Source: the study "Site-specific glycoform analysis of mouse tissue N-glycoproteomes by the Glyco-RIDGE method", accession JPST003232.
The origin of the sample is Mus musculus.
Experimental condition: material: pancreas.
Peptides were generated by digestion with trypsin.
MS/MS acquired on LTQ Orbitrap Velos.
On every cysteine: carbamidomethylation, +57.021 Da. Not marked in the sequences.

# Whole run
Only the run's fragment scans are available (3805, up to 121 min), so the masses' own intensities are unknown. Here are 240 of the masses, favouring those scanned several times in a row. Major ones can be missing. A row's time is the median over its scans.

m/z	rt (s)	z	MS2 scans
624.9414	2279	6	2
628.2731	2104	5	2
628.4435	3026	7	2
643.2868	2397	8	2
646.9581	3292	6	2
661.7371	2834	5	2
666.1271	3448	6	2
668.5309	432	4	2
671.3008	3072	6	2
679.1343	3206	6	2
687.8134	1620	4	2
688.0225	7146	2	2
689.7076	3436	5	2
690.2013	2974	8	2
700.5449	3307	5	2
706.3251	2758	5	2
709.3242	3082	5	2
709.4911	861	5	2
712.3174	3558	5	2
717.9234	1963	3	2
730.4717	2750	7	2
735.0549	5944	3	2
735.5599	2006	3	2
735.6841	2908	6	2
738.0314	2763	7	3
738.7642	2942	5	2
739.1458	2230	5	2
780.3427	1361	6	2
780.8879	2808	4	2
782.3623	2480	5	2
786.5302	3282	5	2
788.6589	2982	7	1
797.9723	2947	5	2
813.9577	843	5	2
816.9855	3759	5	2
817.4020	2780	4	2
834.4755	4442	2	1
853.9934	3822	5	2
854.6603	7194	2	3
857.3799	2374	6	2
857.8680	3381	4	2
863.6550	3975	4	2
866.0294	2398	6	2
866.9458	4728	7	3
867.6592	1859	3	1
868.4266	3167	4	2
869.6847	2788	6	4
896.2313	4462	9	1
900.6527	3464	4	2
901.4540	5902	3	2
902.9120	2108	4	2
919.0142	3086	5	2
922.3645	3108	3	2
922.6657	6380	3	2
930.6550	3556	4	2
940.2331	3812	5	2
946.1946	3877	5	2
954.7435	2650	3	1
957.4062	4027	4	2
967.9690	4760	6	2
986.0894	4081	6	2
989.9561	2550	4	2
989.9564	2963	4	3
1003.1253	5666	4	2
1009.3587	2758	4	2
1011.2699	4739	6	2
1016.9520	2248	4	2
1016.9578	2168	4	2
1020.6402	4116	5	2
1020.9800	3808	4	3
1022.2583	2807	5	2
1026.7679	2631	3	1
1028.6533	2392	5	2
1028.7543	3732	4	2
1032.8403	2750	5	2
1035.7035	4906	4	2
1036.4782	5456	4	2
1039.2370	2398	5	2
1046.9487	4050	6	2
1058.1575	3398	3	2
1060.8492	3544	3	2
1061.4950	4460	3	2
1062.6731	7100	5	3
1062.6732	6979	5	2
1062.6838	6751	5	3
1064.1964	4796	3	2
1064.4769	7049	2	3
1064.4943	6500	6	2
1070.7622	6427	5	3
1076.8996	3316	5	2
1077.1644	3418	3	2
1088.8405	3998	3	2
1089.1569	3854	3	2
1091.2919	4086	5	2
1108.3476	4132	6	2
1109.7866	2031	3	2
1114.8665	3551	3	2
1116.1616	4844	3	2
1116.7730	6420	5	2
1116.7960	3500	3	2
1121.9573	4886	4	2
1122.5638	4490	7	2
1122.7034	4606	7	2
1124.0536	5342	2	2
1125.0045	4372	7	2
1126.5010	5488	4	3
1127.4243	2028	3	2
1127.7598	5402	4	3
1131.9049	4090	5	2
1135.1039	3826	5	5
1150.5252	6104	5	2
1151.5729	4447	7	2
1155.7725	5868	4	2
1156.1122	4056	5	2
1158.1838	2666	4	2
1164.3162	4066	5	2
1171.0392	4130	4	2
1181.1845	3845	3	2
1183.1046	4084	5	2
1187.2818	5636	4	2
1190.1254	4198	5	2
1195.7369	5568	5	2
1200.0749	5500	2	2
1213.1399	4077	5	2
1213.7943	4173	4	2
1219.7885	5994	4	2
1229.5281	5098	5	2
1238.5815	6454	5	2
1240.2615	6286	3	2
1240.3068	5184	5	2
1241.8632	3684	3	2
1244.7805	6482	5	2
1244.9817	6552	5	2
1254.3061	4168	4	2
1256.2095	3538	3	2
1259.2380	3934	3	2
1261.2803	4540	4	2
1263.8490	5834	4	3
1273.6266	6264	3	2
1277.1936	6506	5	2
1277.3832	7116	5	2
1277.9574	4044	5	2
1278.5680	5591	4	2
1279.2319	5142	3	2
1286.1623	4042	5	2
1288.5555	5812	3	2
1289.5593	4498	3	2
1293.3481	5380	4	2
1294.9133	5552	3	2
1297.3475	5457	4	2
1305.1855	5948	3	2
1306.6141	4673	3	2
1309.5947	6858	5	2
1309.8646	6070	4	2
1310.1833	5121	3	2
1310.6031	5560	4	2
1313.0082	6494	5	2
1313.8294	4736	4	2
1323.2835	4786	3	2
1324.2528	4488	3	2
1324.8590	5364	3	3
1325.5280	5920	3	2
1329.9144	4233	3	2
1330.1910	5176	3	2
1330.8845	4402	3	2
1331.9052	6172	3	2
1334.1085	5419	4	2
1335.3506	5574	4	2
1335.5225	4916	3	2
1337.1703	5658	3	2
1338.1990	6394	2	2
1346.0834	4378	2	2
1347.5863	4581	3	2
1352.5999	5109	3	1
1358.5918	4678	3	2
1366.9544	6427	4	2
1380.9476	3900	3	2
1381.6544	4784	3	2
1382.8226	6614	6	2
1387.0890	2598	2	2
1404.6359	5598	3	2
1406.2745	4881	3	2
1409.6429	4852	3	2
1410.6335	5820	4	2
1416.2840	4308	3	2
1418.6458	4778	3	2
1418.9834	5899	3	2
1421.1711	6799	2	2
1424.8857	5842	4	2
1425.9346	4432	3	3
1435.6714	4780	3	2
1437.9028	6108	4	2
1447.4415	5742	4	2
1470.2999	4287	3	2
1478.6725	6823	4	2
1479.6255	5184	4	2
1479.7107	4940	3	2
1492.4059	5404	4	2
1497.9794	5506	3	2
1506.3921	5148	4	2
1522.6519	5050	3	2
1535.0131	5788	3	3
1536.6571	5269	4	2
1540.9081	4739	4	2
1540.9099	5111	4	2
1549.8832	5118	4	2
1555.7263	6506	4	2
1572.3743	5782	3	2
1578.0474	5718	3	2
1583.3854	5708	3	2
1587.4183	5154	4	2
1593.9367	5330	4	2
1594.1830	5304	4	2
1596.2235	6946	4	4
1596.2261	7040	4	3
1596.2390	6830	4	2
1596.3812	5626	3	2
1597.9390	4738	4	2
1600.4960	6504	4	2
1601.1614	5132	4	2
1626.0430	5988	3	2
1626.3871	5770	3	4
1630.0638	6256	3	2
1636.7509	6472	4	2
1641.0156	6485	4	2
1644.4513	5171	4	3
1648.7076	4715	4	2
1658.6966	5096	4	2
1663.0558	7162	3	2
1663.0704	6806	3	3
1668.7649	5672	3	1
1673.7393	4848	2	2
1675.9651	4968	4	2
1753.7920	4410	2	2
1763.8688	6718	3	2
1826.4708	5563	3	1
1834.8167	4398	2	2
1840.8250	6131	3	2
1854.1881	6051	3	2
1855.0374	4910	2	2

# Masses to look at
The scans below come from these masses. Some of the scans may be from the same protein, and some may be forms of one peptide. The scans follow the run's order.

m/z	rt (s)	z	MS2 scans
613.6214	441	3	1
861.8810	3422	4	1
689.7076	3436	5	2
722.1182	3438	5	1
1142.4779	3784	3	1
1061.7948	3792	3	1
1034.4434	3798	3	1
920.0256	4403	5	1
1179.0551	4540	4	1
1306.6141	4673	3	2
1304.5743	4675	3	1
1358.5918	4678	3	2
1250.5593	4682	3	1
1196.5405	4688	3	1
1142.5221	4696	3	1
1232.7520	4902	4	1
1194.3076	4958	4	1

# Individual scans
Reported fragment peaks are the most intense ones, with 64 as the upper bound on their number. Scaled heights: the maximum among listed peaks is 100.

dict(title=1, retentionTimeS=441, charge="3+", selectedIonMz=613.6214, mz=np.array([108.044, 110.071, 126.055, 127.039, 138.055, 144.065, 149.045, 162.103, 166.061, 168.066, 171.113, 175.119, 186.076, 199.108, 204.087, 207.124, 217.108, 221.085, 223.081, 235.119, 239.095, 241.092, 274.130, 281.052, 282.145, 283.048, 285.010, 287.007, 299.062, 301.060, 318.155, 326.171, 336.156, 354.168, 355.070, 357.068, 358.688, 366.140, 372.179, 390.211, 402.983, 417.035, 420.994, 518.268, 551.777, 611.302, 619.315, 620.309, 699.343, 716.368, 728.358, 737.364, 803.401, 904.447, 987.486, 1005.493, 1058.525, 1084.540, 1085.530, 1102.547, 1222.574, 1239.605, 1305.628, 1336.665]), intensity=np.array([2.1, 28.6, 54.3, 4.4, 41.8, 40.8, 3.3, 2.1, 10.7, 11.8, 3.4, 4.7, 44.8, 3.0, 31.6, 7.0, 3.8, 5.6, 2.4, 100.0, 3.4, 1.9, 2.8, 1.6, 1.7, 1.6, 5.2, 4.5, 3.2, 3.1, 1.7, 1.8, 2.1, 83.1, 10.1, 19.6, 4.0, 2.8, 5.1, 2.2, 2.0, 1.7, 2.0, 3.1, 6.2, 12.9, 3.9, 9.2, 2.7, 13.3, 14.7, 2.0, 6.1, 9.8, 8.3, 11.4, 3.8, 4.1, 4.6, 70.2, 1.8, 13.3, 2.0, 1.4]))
Top hit: HPHPTTSPTQNTR plus O-linked sugar of composition HexNAc1Hex1 (+365.132 Da), site not determined
Confidence: 0.90
From: Tenascin XB (Tnxb, A0A5F8MPH8)
Annotated peaks:
y1+: 175.119
y3+: 390.211
y4+: 518.268
y5+: 619.315
y6+: 716.368
y6++: 358.688
y7+: 803.401
y8+: 904.447
y9+: 1005.493
y10+: 1102.547
y10++: 551.777
y11+: 1239.605
y11++: 620.309
y12+: 1336.665
b2+: 235.119
b3+: 372.179
y6-NH3+: 699.343
y9-H2O+: 987.486
y10-H2O+: 1084.540
y10-NH3+: 1085.530
y11-NH3+: 1222.574
y11-H2O++: 611.302
b2-H2O+: 217.108
b3-H2O+: 354.168
a2+: 207.124
HexNAc fragment: 138.055
HexNAc fragment: 144.065
HexNAc-2H2O: 168.066
HexNAc-H2O: 186.076
HexNAc: 204.087
HexHexNAc: 366.140
Y0++: 737.364
internal PT-CO: 171.113
internal PT: 199.108
imm H: 110.071

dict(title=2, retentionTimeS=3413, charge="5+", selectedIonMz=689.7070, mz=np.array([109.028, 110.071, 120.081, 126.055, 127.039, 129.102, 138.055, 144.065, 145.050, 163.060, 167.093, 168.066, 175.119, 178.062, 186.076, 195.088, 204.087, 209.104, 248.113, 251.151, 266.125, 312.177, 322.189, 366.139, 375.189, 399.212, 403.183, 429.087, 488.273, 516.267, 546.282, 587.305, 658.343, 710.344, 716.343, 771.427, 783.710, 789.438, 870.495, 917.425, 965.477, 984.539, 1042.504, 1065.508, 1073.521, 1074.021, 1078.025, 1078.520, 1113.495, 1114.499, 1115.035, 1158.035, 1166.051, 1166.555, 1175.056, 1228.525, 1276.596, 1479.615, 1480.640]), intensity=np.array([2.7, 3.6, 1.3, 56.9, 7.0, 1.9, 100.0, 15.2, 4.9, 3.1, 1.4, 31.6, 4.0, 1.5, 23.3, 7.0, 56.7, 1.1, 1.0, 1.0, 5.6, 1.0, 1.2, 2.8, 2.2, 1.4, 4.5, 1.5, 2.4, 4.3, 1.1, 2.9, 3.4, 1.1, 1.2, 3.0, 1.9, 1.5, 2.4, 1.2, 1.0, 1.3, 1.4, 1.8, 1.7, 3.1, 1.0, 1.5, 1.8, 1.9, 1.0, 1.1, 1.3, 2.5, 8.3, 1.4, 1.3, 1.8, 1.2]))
Top hit: GHAHLAALVNHDSYN[+1298.4760]FSHR
Confidence: 0.90
From: Endoplasmic reticulum-Golgi intermediate compartment protein 2 (Ergic2, Q9CR89)
Annotated peaks:
y1+: 175.119
y2+: 312.177
y3+: 399.212
y4+: 546.282
b2+: 195.088
b3+: 266.125
b4+: 403.183
b5+: 516.267
b6+: 587.305
b7+: 658.343
b8+: 771.427
b9+: 870.495
b10+: 984.539
b3-H2O+: 248.113
a2+: 167.093
a4+: 375.189
a5+: 488.273
HexNAc fragment: 138.055
HexNAc fragment: 144.065
HexNAc-2H2O: 168.066
HexNAc-H2O: 186.076
HexNAc: 204.087
HexHexNAc: 366.139
Y1+++: 783.710
Y0++: 1073.521
Y1++: 1175.056
Y2++: 1276.596
internal HA: 209.104
internal HL: 251.151
internal AHL: 322.189
imm H: 110.071
imm F: 120.081
Y0++ 13C: 1074.021

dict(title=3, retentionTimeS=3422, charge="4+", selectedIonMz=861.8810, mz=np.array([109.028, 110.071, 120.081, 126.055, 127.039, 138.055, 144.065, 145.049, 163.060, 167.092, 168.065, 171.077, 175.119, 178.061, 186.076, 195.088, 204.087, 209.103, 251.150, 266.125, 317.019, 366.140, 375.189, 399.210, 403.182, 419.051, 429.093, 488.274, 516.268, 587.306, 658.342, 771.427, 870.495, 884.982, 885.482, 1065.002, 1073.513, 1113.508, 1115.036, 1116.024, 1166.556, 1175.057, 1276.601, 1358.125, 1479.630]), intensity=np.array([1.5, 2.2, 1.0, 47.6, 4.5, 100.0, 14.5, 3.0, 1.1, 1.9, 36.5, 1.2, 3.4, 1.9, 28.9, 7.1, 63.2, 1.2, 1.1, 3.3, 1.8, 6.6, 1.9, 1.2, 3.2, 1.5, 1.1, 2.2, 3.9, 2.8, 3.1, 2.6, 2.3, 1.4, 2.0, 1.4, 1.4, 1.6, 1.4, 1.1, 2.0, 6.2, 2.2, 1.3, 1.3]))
Top hit: GHAHLAALVNHDSYN[+1298.4760]FSHR
Confidence: 0.90
From: Endoplasmic reticulum-Golgi intermediate compartment protein 2 (Ergic2, Q9CR89)
Annotated peaks:
y1+: 175.119
y3+: 399.210
b2+: 195.088
b3+: 266.125
b4+: 403.182
b5+: 516.268
b6+: 587.306
b7+: 658.342
b8+: 771.427
b9+: 870.495
a2+: 167.092
a4+: 375.189
a5+: 488.274
HexNAc fragment: 138.055
HexNAc fragment: 144.065
HexNAc-2H2O: 168.065
HexNAc-H2O: 186.076
HexNAc: 204.087
HexHexNAc: 366.140
Y0++: 1073.513
Y1++: 1175.057
Y2++: 1276.601
internal HA: 209.103
internal HL: 251.150
imm H: 110.071
imm F: 120.081

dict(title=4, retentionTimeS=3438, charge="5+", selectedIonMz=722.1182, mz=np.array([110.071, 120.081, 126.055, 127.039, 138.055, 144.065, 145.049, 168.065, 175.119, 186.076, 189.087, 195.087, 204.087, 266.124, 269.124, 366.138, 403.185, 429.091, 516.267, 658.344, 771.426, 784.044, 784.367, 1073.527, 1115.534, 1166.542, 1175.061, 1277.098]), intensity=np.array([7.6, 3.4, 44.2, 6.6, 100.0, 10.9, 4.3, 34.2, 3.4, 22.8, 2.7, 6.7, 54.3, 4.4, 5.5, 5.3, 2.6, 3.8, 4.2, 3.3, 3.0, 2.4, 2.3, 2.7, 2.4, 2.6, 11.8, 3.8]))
Top hit: GHAHLAALVNHDSYN[+1460.5288]FSHR
Confidence: 0.90
From: Endoplasmic reticulum-Golgi intermediate compartment protein 2 (Ergic2, Q9CR89)
Annotated peaks:
y1+: 175.119
b2+: 195.087
b3+: 266.124
b4+: 403.185
b5+: 516.267
b7+: 658.344
b8+: 771.426
HexNAc fragment: 138.055
HexNAc fragment: 144.065
HexNAc-2H2O: 168.065
HexNAc-H2O: 186.076
HexNAc: 204.087
HexHexNAc: 366.138
Y0++: 1073.527
Y1++: 1175.061
imm H: 110.071
imm F: 120.081

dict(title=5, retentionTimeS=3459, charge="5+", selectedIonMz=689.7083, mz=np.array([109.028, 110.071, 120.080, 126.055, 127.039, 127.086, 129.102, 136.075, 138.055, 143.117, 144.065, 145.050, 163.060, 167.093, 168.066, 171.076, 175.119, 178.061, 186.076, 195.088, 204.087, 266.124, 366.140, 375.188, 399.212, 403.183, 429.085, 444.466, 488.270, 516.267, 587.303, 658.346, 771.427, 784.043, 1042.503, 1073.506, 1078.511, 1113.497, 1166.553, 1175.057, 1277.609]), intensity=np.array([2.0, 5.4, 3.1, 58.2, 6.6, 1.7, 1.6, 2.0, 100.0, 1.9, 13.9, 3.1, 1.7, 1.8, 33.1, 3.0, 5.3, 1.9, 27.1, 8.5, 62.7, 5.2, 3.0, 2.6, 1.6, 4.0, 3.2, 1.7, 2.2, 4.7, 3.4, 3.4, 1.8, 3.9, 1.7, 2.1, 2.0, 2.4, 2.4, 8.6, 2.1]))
Top hit: unassigned

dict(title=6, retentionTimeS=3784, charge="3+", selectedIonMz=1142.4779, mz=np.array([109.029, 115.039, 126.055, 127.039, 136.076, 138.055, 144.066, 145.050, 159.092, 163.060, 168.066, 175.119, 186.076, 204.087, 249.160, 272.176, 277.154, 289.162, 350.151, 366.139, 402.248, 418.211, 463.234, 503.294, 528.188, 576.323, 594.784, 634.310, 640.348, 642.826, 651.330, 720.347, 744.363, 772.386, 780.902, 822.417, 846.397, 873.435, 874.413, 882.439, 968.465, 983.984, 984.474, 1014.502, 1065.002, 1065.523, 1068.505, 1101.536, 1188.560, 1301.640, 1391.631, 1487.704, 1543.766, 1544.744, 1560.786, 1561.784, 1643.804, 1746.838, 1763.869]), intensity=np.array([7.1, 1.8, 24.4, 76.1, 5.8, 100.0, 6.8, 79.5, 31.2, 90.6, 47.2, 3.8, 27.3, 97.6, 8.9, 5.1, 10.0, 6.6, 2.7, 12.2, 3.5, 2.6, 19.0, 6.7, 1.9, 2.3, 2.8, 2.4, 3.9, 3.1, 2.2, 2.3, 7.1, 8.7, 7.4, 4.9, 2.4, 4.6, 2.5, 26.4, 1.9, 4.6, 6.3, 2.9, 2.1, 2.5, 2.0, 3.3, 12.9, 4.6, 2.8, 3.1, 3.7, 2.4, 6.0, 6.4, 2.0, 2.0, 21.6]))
Top hit: LYWISSGN[+1864.6342]HTINR
Confidence: 0.90
From: Prolow-density lipoprotein receptor-related protein 1 (Lrp1, Q91ZX7)
Annotated peaks:
y1+: 175.119
y2+: 289.162
y3+: 402.248
y4+: 503.294
y5+: 640.348
y11++: 642.826
b2+: 277.154
b3+: 463.234
b4+: 576.323
y9-NH3+: 968.465
y11-NH3++: 634.310
a2+: 249.160
HexNAc fragment: 138.055
HexNAc fragment: 144.066
HexNAc-2H2O: 168.066
HexNAc-H2O: 186.076
HexNAc: 204.087
HexHexNAc: 366.139
Hex2HexNAc: 528.188
Y0++: 780.902
Y1++: 882.439
Y2++: 983.984
Y3++: 1065.002
Y0+: 1560.786
Y1+: 1763.869
internal YW: 350.151
imm Y: 136.076
imm W: 159.092
Y0+ 13C: 1561.784

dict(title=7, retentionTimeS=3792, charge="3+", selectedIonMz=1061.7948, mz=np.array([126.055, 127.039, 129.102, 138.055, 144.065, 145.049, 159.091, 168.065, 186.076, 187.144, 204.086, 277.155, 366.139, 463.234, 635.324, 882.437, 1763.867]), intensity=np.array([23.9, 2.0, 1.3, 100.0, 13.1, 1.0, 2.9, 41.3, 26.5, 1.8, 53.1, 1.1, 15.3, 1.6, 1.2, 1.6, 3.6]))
Top hit: unidentified

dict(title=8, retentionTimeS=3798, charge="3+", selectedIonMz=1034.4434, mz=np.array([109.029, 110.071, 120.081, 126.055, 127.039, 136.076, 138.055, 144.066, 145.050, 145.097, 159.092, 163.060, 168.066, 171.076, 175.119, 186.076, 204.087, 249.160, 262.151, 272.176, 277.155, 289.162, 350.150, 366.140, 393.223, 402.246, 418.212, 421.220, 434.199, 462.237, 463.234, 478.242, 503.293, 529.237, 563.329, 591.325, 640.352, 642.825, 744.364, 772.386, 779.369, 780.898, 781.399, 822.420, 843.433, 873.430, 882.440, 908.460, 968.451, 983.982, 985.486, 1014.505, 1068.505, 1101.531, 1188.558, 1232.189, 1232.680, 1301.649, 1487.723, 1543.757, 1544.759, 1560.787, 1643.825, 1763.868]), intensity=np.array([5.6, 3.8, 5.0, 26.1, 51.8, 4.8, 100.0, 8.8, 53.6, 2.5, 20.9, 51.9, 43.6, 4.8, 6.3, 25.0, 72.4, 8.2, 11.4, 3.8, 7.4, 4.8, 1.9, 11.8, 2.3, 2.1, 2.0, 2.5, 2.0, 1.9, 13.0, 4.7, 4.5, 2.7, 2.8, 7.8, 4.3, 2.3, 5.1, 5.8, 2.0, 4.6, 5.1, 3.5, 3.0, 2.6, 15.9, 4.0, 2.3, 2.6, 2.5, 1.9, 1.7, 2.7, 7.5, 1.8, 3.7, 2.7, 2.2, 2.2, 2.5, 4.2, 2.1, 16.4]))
Top hit: LYWISSGN[+1540.5285]HTINR
Confidence: 0.90
From: Prolow-density lipoprotein receptor-related protein 1 (Lrp1, Q91ZX7)
Annotated peaks:
y1+: 175.119
y2+: 289.162
y3+: 402.246
y4+: 503.293
y5+: 640.352
y9+: 985.486
y11++: 642.825
b2+: 277.155
b3+: 463.234
y9-NH3+: 968.451
a2+: 249.160
HexNAc fragment: 138.055
HexNAc fragment: 144.066
HexNAc-2H2O: 168.066
HexNAc-H2O: 186.076
HexNAc: 204.087
HexHexNAc: 366.140
Y0++: 780.898
Y1++: 882.440
Y2++: 983.982
Y0+: 1560.787
Y1+: 1763.868
internal YW: 350.150
imm H: 110.071
imm Y: 136.076
imm W: 159.092
Y0++ 13C: 781.399

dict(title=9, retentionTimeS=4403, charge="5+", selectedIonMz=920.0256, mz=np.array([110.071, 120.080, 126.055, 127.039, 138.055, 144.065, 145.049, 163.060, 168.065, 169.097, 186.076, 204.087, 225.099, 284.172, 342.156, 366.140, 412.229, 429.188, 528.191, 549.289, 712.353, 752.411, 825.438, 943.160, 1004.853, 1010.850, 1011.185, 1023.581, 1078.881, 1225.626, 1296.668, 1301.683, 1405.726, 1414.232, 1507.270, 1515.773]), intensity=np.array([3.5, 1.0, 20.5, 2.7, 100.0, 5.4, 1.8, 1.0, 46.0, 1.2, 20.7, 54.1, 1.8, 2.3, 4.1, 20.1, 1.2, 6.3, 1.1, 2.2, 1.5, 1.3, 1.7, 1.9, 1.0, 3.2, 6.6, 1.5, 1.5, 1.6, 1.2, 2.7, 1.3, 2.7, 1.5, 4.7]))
Top hit: FGHSPLINLTGGLSHASDVVLYHQHK with an N-glycan of about 1769 Da, composition not settled
Confidence: 0.90
From: Prolow-density lipoprotein receptor-related protein 1 (Lrp1, Q91ZX7)
Annotated peaks:
y2+: 284.172
y3+: 412.229
y4+: 549.289
y5+: 712.353
y6+: 825.438
y8+: 1023.581
y10+: 1225.626
y11+: 1296.668
b3+: 342.156
b4+: 429.188
b7+: 752.411
HexNAc fragment: 138.055
HexNAc fragment: 144.065
HexNAc-2H2O: 168.065
HexNAc-H2O: 186.076
HexNAc: 204.087
HexHexNAc: 366.140
Hex2HexNAc: 528.191
Y0+++: 943.160
Y1+++: 1010.850
Y0++: 1414.232
Y1++: 1515.773
internal HS: 225.099
imm H: 110.071
imm F: 120.080
Y1+++ 13C: 1011.185

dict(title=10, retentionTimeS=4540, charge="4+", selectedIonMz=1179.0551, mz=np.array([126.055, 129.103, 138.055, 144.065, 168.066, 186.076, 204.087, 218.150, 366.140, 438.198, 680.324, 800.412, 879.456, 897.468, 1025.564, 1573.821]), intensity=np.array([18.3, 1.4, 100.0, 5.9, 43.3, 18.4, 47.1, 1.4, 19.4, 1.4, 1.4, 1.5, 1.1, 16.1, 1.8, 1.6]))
Top hit: no confident match

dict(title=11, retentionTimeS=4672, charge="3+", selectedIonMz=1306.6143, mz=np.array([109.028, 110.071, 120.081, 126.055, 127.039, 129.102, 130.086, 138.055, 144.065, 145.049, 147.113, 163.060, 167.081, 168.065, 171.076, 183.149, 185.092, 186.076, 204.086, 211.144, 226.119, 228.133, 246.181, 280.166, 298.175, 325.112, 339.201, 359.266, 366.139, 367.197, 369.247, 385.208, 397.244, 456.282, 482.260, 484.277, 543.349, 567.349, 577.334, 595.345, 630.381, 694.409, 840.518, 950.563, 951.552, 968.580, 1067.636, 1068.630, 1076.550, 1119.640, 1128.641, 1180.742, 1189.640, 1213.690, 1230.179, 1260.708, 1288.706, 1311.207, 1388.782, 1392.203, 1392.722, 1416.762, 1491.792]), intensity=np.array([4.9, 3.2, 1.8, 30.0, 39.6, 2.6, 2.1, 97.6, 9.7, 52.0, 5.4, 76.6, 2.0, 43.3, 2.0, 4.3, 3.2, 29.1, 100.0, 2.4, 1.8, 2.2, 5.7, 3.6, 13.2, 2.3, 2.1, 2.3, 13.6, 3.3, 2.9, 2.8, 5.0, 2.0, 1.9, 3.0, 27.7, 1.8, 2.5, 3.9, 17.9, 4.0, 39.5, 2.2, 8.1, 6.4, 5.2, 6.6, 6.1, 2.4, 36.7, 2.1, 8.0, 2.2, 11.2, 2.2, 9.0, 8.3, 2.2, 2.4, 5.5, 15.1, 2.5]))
Top hit: SRTN[+1864.6342]LTSLLVQPISPSLVK
Confidence: 0.90
From: N-acetylated alpha-linked acidic dipeptidase-like 2 (Naaladl2, A0A0N4SUJ3)
Annotated peaks:
y1+: 147.113
y2+: 246.181
y3+: 359.266
y5+: 543.349
y6+: 630.381
y8+: 840.518
y9+: 968.580
y10+: 1067.636
b11+: 1213.690
y1-H2O+: 129.102
y1-NH3+: 130.086
y9-H2O+: 950.563
y9-NH3+: 951.552
HexNAc fragment: 138.055
HexNAc fragment: 144.065
HexNAc-2H2O: 168.065
HexNAc-H2O: 186.076
HexNAc: 204.086
HexHexNAc: 366.139
Y1++: 1128.641
Y2++: 1230.179
Y3++: 1311.207
internal SP-H2O: 167.081
internal PI-CO: 183.149
internal SP: 185.092
internal PI: 211.144
internal QP: 226.119
internal NL: 228.133
internal PIS-H2O: 280.166
internal PIS: 298.175
internal QPI: 339.201
internal ISPS: 385.208
internal PSLV: 397.244
internal PISPS: 482.260
internal PISPSL: 595.345

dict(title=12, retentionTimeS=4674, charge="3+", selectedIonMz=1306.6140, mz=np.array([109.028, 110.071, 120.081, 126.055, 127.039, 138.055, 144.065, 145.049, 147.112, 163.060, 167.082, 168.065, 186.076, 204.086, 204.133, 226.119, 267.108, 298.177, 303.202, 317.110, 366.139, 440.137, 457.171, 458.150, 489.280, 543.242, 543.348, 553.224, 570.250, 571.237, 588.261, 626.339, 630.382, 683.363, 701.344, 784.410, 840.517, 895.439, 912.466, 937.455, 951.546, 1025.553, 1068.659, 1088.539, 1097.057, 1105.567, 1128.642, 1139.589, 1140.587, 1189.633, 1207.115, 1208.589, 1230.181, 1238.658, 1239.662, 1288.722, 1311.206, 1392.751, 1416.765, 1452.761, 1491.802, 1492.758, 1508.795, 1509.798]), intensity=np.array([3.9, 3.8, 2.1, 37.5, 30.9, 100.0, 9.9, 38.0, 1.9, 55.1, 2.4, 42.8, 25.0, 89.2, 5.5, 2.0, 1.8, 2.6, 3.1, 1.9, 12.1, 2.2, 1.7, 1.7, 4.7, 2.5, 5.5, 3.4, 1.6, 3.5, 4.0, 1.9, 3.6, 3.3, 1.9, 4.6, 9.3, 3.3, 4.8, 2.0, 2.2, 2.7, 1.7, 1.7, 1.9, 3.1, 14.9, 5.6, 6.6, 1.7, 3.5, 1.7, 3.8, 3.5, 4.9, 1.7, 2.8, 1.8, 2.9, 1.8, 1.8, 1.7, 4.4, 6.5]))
Top hit: SRTN[+1864.6342]LTSLLVQPISPSLVK
Confidence: 0.90
From: N-acetylated alpha-linked acidic dipeptidase-like 2 (Naaladl2, A0A0N4SUJ3)
Annotated peaks:
y1+: 147.112
y5+: 543.348
y6+: 630.382
y8+: 840.517
y9-NH3+: 951.546
HexNAc fragment: 138.055
HexNAc fragment: 144.065
HexNAc-2H2O: 168.065
HexNAc-H2O: 186.076
HexNAc: 204.086
HexHexNAc: 366.139
Y1++: 1128.642
Y2++: 1230.181
Y3++: 1311.206
internal QP: 226.119
internal PIS: 298.177

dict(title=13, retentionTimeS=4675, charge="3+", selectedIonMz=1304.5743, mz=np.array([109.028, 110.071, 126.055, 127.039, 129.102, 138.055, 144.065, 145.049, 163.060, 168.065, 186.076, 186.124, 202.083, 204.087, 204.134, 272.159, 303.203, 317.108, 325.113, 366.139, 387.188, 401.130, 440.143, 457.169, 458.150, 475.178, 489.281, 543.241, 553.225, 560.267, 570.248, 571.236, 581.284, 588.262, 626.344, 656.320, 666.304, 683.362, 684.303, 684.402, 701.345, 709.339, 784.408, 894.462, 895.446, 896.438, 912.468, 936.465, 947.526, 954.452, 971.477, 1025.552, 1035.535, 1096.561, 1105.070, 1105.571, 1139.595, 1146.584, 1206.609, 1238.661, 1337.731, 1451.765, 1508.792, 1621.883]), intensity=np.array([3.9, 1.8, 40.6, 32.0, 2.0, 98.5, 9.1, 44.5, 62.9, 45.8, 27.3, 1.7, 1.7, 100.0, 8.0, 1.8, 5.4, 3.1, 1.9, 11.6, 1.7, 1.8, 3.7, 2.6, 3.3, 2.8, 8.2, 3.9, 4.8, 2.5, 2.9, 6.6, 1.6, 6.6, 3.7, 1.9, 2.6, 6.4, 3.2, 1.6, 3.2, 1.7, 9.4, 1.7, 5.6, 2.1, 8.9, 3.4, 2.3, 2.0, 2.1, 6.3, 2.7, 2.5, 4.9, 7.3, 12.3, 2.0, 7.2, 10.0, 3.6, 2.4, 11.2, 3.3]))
Top hit: SN[+1702.5813]DTGLLGNVVNIQTGHWVGK
Confidence: 0.90
From: ER degradation-enhancing alpha-mannosidase-like protein 1 (Edem1, Q925U4)
Annotated peaks:
y2+: 204.134
y3+: 303.203
y4+: 489.281
y5+: 626.344
y6+: 683.362
y7+: 784.408
y8+: 912.468
y9+: 1025.552
y10+: 1139.595
y11+: 1238.661
y12+: 1337.731
y13+: 1451.765
y14+: 1508.792
y15+: 1621.883
b2+: 202.083
b3+: 317.108
b5+: 475.178
b6+: 588.262
b7+: 701.345
b10+: 971.477
y1-H2O+: 129.102
y2-H2O+: 186.124
y8-H2O+: 894.462
y8-NH3+: 895.446
b4-NH3+: 401.130
b5-H2O+: 457.169
b5-NH3+: 458.150
b6-H2O+: 570.248
b6-NH3+: 571.236
b10-NH3+: 954.452
a6+: 560.267
HexNAc fragment: 138.055
HexNAc fragment: 144.065
HexNAc-2H2O: 168.065
HexNAc-H2O: 186.076
HexNAc: 204.087
HexHexNAc: 366.139
Y0++: 1105.070
Y1++: 1206.609
internal TGL: 272.159
internal DTGL: 387.188
imm H: 110.071
Y0++ 13C: 1105.571

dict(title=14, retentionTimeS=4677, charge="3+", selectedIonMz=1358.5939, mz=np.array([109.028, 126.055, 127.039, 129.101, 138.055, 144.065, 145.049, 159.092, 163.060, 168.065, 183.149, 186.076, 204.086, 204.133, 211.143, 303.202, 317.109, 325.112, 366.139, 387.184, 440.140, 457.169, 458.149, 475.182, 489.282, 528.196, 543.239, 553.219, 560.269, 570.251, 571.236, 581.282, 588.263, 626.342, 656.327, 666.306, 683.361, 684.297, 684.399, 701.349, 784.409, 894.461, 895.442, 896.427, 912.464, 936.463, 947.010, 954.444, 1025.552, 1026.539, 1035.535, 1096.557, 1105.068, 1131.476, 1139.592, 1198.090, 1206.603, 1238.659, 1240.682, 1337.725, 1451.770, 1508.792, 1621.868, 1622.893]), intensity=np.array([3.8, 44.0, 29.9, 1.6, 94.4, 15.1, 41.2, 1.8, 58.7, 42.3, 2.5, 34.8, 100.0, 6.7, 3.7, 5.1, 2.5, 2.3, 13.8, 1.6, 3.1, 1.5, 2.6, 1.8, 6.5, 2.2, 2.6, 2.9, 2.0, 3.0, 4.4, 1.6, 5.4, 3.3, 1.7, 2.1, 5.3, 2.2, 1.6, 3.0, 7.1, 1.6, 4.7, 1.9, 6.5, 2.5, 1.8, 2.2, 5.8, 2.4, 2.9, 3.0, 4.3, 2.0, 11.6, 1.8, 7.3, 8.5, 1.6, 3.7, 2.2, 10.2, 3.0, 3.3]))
Top hit: SN[+1864.6342]DTGLLGNVVNIQTGHWVGK
Confidence: 0.90
From: ER degradation-enhancing alpha-mannosidase-like protein 1 (Edem1, Q925U4)
Annotated peaks:
y2+: 204.133
y3+: 303.202
y4+: 489.282
y5+: 626.342
y6+: 683.361
y7+: 784.409
y8+: 912.464
y9+: 1025.552
y10+: 1139.592
y11+: 1238.659
y12+: 1337.725
y13+: 1451.770
y14+: 1508.792
y15+: 1621.868
y18++: 947.010
b3+: 317.109
b5+: 475.182
b6+: 588.263
b7+: 701.349
y1-H2O+: 129.101
y8-H2O+: 894.461
y8-NH3+: 895.442
b5-H2O+: 457.169
b5-NH3+: 458.149
b6-H2O+: 570.251
b6-NH3+: 571.236
b10-NH3+: 954.444
a6+: 560.269
HexNAc fragment: 138.055
HexNAc fragment: 144.065
HexNAc-2H2O: 168.065
HexNAc-H2O: 186.076
HexNAc: 204.086
HexHexNAc: 366.139
Hex2HexNAc: 528.196
Y0++: 1105.068
Y1++: 1206.603
internal DTGL: 387.184
imm W: 159.092

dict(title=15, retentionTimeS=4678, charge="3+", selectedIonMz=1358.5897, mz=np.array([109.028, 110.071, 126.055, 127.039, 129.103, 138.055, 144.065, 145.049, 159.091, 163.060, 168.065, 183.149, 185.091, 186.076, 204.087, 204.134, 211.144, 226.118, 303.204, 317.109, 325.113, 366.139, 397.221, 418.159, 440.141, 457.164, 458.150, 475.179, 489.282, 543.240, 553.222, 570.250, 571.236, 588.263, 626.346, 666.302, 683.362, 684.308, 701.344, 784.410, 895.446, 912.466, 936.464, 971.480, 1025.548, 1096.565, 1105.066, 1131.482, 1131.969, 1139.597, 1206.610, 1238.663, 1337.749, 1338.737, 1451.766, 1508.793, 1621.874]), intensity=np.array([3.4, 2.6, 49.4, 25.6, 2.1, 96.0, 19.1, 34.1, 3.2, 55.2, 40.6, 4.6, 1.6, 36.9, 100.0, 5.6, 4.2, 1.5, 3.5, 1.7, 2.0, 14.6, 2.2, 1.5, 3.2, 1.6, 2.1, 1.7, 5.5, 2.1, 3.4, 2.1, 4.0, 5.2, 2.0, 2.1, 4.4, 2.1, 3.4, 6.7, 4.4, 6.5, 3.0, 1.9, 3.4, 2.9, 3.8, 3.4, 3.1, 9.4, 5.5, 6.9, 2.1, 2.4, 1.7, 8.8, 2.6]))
Top hit: SN[+1864.6342]DTGLLGNVVNIQTGHWVGK
Confidence: 0.90
From: ER degradation-enhancing alpha-mannosidase-like protein 1 (Edem1, Q925U4)
Annotated peaks:
y2+: 204.134
y3+: 303.204
y4+: 489.282
y5+: 626.346
y6+: 683.362
y7+: 784.410
y8+: 912.466
y9+: 1025.548
y10+: 1139.597
y11+: 1238.663
y12+: 1337.749
y13+: 1451.766
y14+: 1508.793
y15+: 1621.874
b3+: 317.109
b4+: 418.159
b5+: 475.179
b6+: 588.263
b7+: 701.344
b10+: 971.480
y1-H2O+: 129.103
y8-NH3+: 895.446
b5-H2O+: 457.164
b5-NH3+: 458.150
b6-H2O+: 570.250
b6-NH3+: 571.236
HexNAc fragment: 138.055
HexNAc fragment: 144.065
HexNAc-2H2O: 168.065
HexNAc-H2O: 186.076
HexNAc: 204.087
HexHexNAc: 366.139
Y0++: 1105.066
Y1++: 1206.610
imm H: 110.071
imm W: 159.091

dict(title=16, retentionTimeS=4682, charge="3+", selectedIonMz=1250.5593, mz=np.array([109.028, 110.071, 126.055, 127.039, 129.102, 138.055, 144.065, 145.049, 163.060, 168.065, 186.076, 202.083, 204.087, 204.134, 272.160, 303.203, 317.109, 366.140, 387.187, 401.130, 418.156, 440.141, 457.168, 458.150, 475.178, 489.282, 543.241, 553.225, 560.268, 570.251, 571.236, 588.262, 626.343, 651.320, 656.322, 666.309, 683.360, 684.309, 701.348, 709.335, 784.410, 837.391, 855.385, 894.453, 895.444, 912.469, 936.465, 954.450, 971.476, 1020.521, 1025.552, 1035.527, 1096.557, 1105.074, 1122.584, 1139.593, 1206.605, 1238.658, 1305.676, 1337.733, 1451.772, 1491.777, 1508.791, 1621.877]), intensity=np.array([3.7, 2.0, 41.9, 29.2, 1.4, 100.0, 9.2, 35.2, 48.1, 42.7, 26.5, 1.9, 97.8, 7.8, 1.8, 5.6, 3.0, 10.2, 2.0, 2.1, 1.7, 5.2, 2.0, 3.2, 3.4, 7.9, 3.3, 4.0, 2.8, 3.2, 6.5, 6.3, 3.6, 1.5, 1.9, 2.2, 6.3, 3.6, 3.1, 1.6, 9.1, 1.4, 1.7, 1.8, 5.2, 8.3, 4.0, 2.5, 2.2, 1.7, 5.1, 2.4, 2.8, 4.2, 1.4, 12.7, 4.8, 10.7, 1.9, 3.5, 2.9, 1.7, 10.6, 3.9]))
Top hit: SN[+1540.5285]DTGLLGNVVNIQTGHWVGK
Confidence: 0.90
From: ER degradation-enhancing alpha-mannosidase-like protein 1 (Edem1, Q925U4)
Annotated peaks:
y2+: 204.134
y3+: 303.203
y4+: 489.282
y5+: 626.343
y6+: 683.360
y7+: 784.410
y8+: 912.469
y9+: 1025.552
y10+: 1139.593
y11+: 1238.658
y12+: 1337.733
y13+: 1451.772
y14+: 1508.791
y15+: 1621.877
b2+: 202.083
b3+: 317.109
b4+: 418.156
b5+: 475.178
b6+: 588.262
b7+: 701.348
b10+: 971.476
y1-H2O+: 129.102
y8-H2O+: 894.453
y8-NH3+: 895.444
y14-NH3+: 1491.777
b4-NH3+: 401.130
b5-H2O+: 457.168
b5-NH3+: 458.150
b6-H2O+: 570.251
b6-NH3+: 571.236
b9-NH3+: 855.385
b10-NH3+: 954.450
a6+: 560.268
HexNAc fragment: 138.055
HexNAc fragment: 144.065
HexNAc-2H2O: 168.065
HexNAc-H2O: 186.076
HexNAc: 204.087
HexHexNAc: 366.140
Y0++: 1105.074
Y1++: 1206.605
internal TGL: 272.160
internal DTGL: 387.187
imm H: 110.071

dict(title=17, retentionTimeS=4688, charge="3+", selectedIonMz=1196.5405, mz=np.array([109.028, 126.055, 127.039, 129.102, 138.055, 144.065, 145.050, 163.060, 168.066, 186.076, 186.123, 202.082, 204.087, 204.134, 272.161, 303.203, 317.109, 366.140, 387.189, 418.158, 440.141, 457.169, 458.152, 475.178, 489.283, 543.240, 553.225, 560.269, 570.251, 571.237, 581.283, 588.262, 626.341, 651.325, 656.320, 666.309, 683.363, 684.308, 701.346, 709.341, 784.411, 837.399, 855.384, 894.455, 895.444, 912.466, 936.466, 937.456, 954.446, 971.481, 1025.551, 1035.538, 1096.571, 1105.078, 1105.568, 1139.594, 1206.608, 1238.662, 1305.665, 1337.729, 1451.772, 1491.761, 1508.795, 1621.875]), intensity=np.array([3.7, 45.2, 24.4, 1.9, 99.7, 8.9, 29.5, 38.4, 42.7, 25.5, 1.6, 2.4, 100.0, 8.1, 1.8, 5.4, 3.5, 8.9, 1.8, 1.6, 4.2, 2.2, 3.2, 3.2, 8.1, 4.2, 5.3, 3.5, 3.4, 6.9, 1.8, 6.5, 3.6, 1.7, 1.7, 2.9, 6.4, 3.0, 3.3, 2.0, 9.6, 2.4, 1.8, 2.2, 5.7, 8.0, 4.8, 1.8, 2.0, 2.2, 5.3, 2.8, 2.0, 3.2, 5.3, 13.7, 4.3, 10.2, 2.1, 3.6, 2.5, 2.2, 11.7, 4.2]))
Top hit: SNDTGLLGNVVNIQTGHWVGK carrying about 1378 Da of N-glycan of unsettled composition
Confidence: 0.90
From: ER degradation-enhancing alpha-mannosidase-like protein 1 (Edem1, Q925U4)
Annotated peaks:
y2+: 204.134
y3+: 303.203
y4+: 489.283
y5+: 626.341
y6+: 683.363
y7+: 784.411
y8+: 912.466
y9+: 1025.551
y10+: 1139.594
y11+: 1238.662
y12+: 1337.729
y13+: 1451.772
y14+: 1508.795
y15+: 1621.875
b2+: 202.082
b3+: 317.109
b4+: 418.158
b5+: 475.178
b6+: 588.262
b7+: 701.346
b10+: 971.481
y1-H2O+: 129.102
y2-H2O+: 186.123
y8-H2O+: 894.455
y8-NH3+: 895.444
y14-NH3+: 1491.761
b5-H2O+: 457.169
b5-NH3+: 458.152
b6-H2O+: 570.251
b6-NH3+: 571.237
b9-NH3+: 855.384
b10-NH3+: 954.446
a6+: 560.269
HexNAc fragment: 138.055
HexNAc fragment: 144.065
HexNAc-2H2O: 168.066
HexNAc-H2O: 186.076
HexNAc: 204.087
HexHexNAc: 366.140
Y0++: 1105.078
Y1++: 1206.608
internal TGL: 272.161
internal DTGL: 387.189

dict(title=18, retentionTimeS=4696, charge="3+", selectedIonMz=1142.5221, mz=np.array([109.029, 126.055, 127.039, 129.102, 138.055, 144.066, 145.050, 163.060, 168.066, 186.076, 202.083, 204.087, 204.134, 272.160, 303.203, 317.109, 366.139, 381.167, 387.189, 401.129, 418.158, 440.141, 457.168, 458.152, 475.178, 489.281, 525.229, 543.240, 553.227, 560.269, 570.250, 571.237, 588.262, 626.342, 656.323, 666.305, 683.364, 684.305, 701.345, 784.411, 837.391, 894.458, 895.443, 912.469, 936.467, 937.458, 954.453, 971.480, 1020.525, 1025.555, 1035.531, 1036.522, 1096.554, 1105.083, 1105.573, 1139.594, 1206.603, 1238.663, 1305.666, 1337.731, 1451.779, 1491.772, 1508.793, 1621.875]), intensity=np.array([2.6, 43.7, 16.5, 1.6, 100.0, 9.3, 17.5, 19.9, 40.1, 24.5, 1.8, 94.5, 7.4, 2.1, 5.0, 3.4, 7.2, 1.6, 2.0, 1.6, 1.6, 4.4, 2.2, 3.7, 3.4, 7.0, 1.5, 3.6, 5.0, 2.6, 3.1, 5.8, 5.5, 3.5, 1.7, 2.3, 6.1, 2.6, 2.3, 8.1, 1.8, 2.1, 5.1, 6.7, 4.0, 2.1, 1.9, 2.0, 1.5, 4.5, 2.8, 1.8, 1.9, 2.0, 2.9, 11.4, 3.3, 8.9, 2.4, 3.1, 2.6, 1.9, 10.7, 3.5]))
Top hit: not identified

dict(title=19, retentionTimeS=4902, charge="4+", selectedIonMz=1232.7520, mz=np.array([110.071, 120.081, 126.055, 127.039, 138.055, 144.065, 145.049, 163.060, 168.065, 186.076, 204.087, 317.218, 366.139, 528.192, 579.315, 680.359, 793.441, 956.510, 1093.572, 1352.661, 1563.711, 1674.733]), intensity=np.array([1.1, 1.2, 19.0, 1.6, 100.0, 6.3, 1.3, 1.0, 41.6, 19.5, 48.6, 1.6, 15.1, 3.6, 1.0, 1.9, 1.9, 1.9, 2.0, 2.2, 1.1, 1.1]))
Top hit: none found

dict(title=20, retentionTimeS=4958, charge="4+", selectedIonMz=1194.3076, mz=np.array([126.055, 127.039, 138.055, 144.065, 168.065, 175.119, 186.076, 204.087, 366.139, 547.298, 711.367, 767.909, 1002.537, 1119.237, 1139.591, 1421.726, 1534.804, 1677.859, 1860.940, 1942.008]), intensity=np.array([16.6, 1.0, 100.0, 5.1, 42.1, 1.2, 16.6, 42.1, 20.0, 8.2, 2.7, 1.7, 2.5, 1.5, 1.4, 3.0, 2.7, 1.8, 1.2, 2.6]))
Top hit: unassigned

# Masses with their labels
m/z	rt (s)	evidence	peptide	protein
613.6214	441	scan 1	HPHPTTSPTQNTR and O-linked sugar of composition HexNAc1Hex1 (+365.132 Da), position not fixed by the fragments	Tnxb
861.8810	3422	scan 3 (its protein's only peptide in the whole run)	GHAHLAALVNHDSYN[+1298.4760]FSHR	Ergic2 (rests on one peptide)
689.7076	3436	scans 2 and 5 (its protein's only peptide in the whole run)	GHAHLAALVNHDSYN[+1298.4760]FSHR	Ergic2 (rests on one peptide)
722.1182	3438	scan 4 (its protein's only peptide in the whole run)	GHAHLAALVNHDSYN[+1460.5288]FSHR	Ergic2 (rests on one peptide)
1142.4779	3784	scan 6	LYWISSGN[+1864.6342]HTINR	Lrp1
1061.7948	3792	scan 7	unassigned	-
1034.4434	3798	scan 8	LYWISSGN[+1540.5285]HTINR	Lrp1
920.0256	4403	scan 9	FGHSPLINLTGGLSHASDVVLYHQHK, glycosylated (about 1769 Da of glycan, composition uncertain)	Lrp1
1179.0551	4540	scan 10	unassigned	-
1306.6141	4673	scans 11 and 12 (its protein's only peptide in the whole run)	SRTN[+1864.6342]LTSLLVQPISPSLVK	Naaladl2 (rests on one peptide)
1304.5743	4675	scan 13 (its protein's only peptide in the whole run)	SN[+1702.5813]DTGLLGNVVNIQTGHWVGK	Edem1 (rests on one peptide)
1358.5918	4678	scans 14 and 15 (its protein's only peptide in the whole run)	SN[+1864.6342]DTGLLGNVVNIQTGHWVGK	Edem1 (rests on one peptide)
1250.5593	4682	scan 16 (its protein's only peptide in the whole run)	SN[+1540.5285]DTGLLGNVVNIQTGHWVGK	Edem1 (rests on one peptide)
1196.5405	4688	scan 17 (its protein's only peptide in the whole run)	SNDTGLLGNVVNIQTGHWVGK with an N-glycan of about 1378 Da, composition not settled	Edem1 (rests on one peptide)
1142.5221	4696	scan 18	unassigned	-
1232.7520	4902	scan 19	unassigned	-
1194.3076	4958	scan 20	unassigned	-

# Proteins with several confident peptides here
- Scans 6, 8 and 9: 2 peptides of Prolow-density lipoprotein receptor-related protein 1 (Lrp1, Q91ZX7). These scans cover residues 1757-1769 and 4119-4144 of its 4545 residues.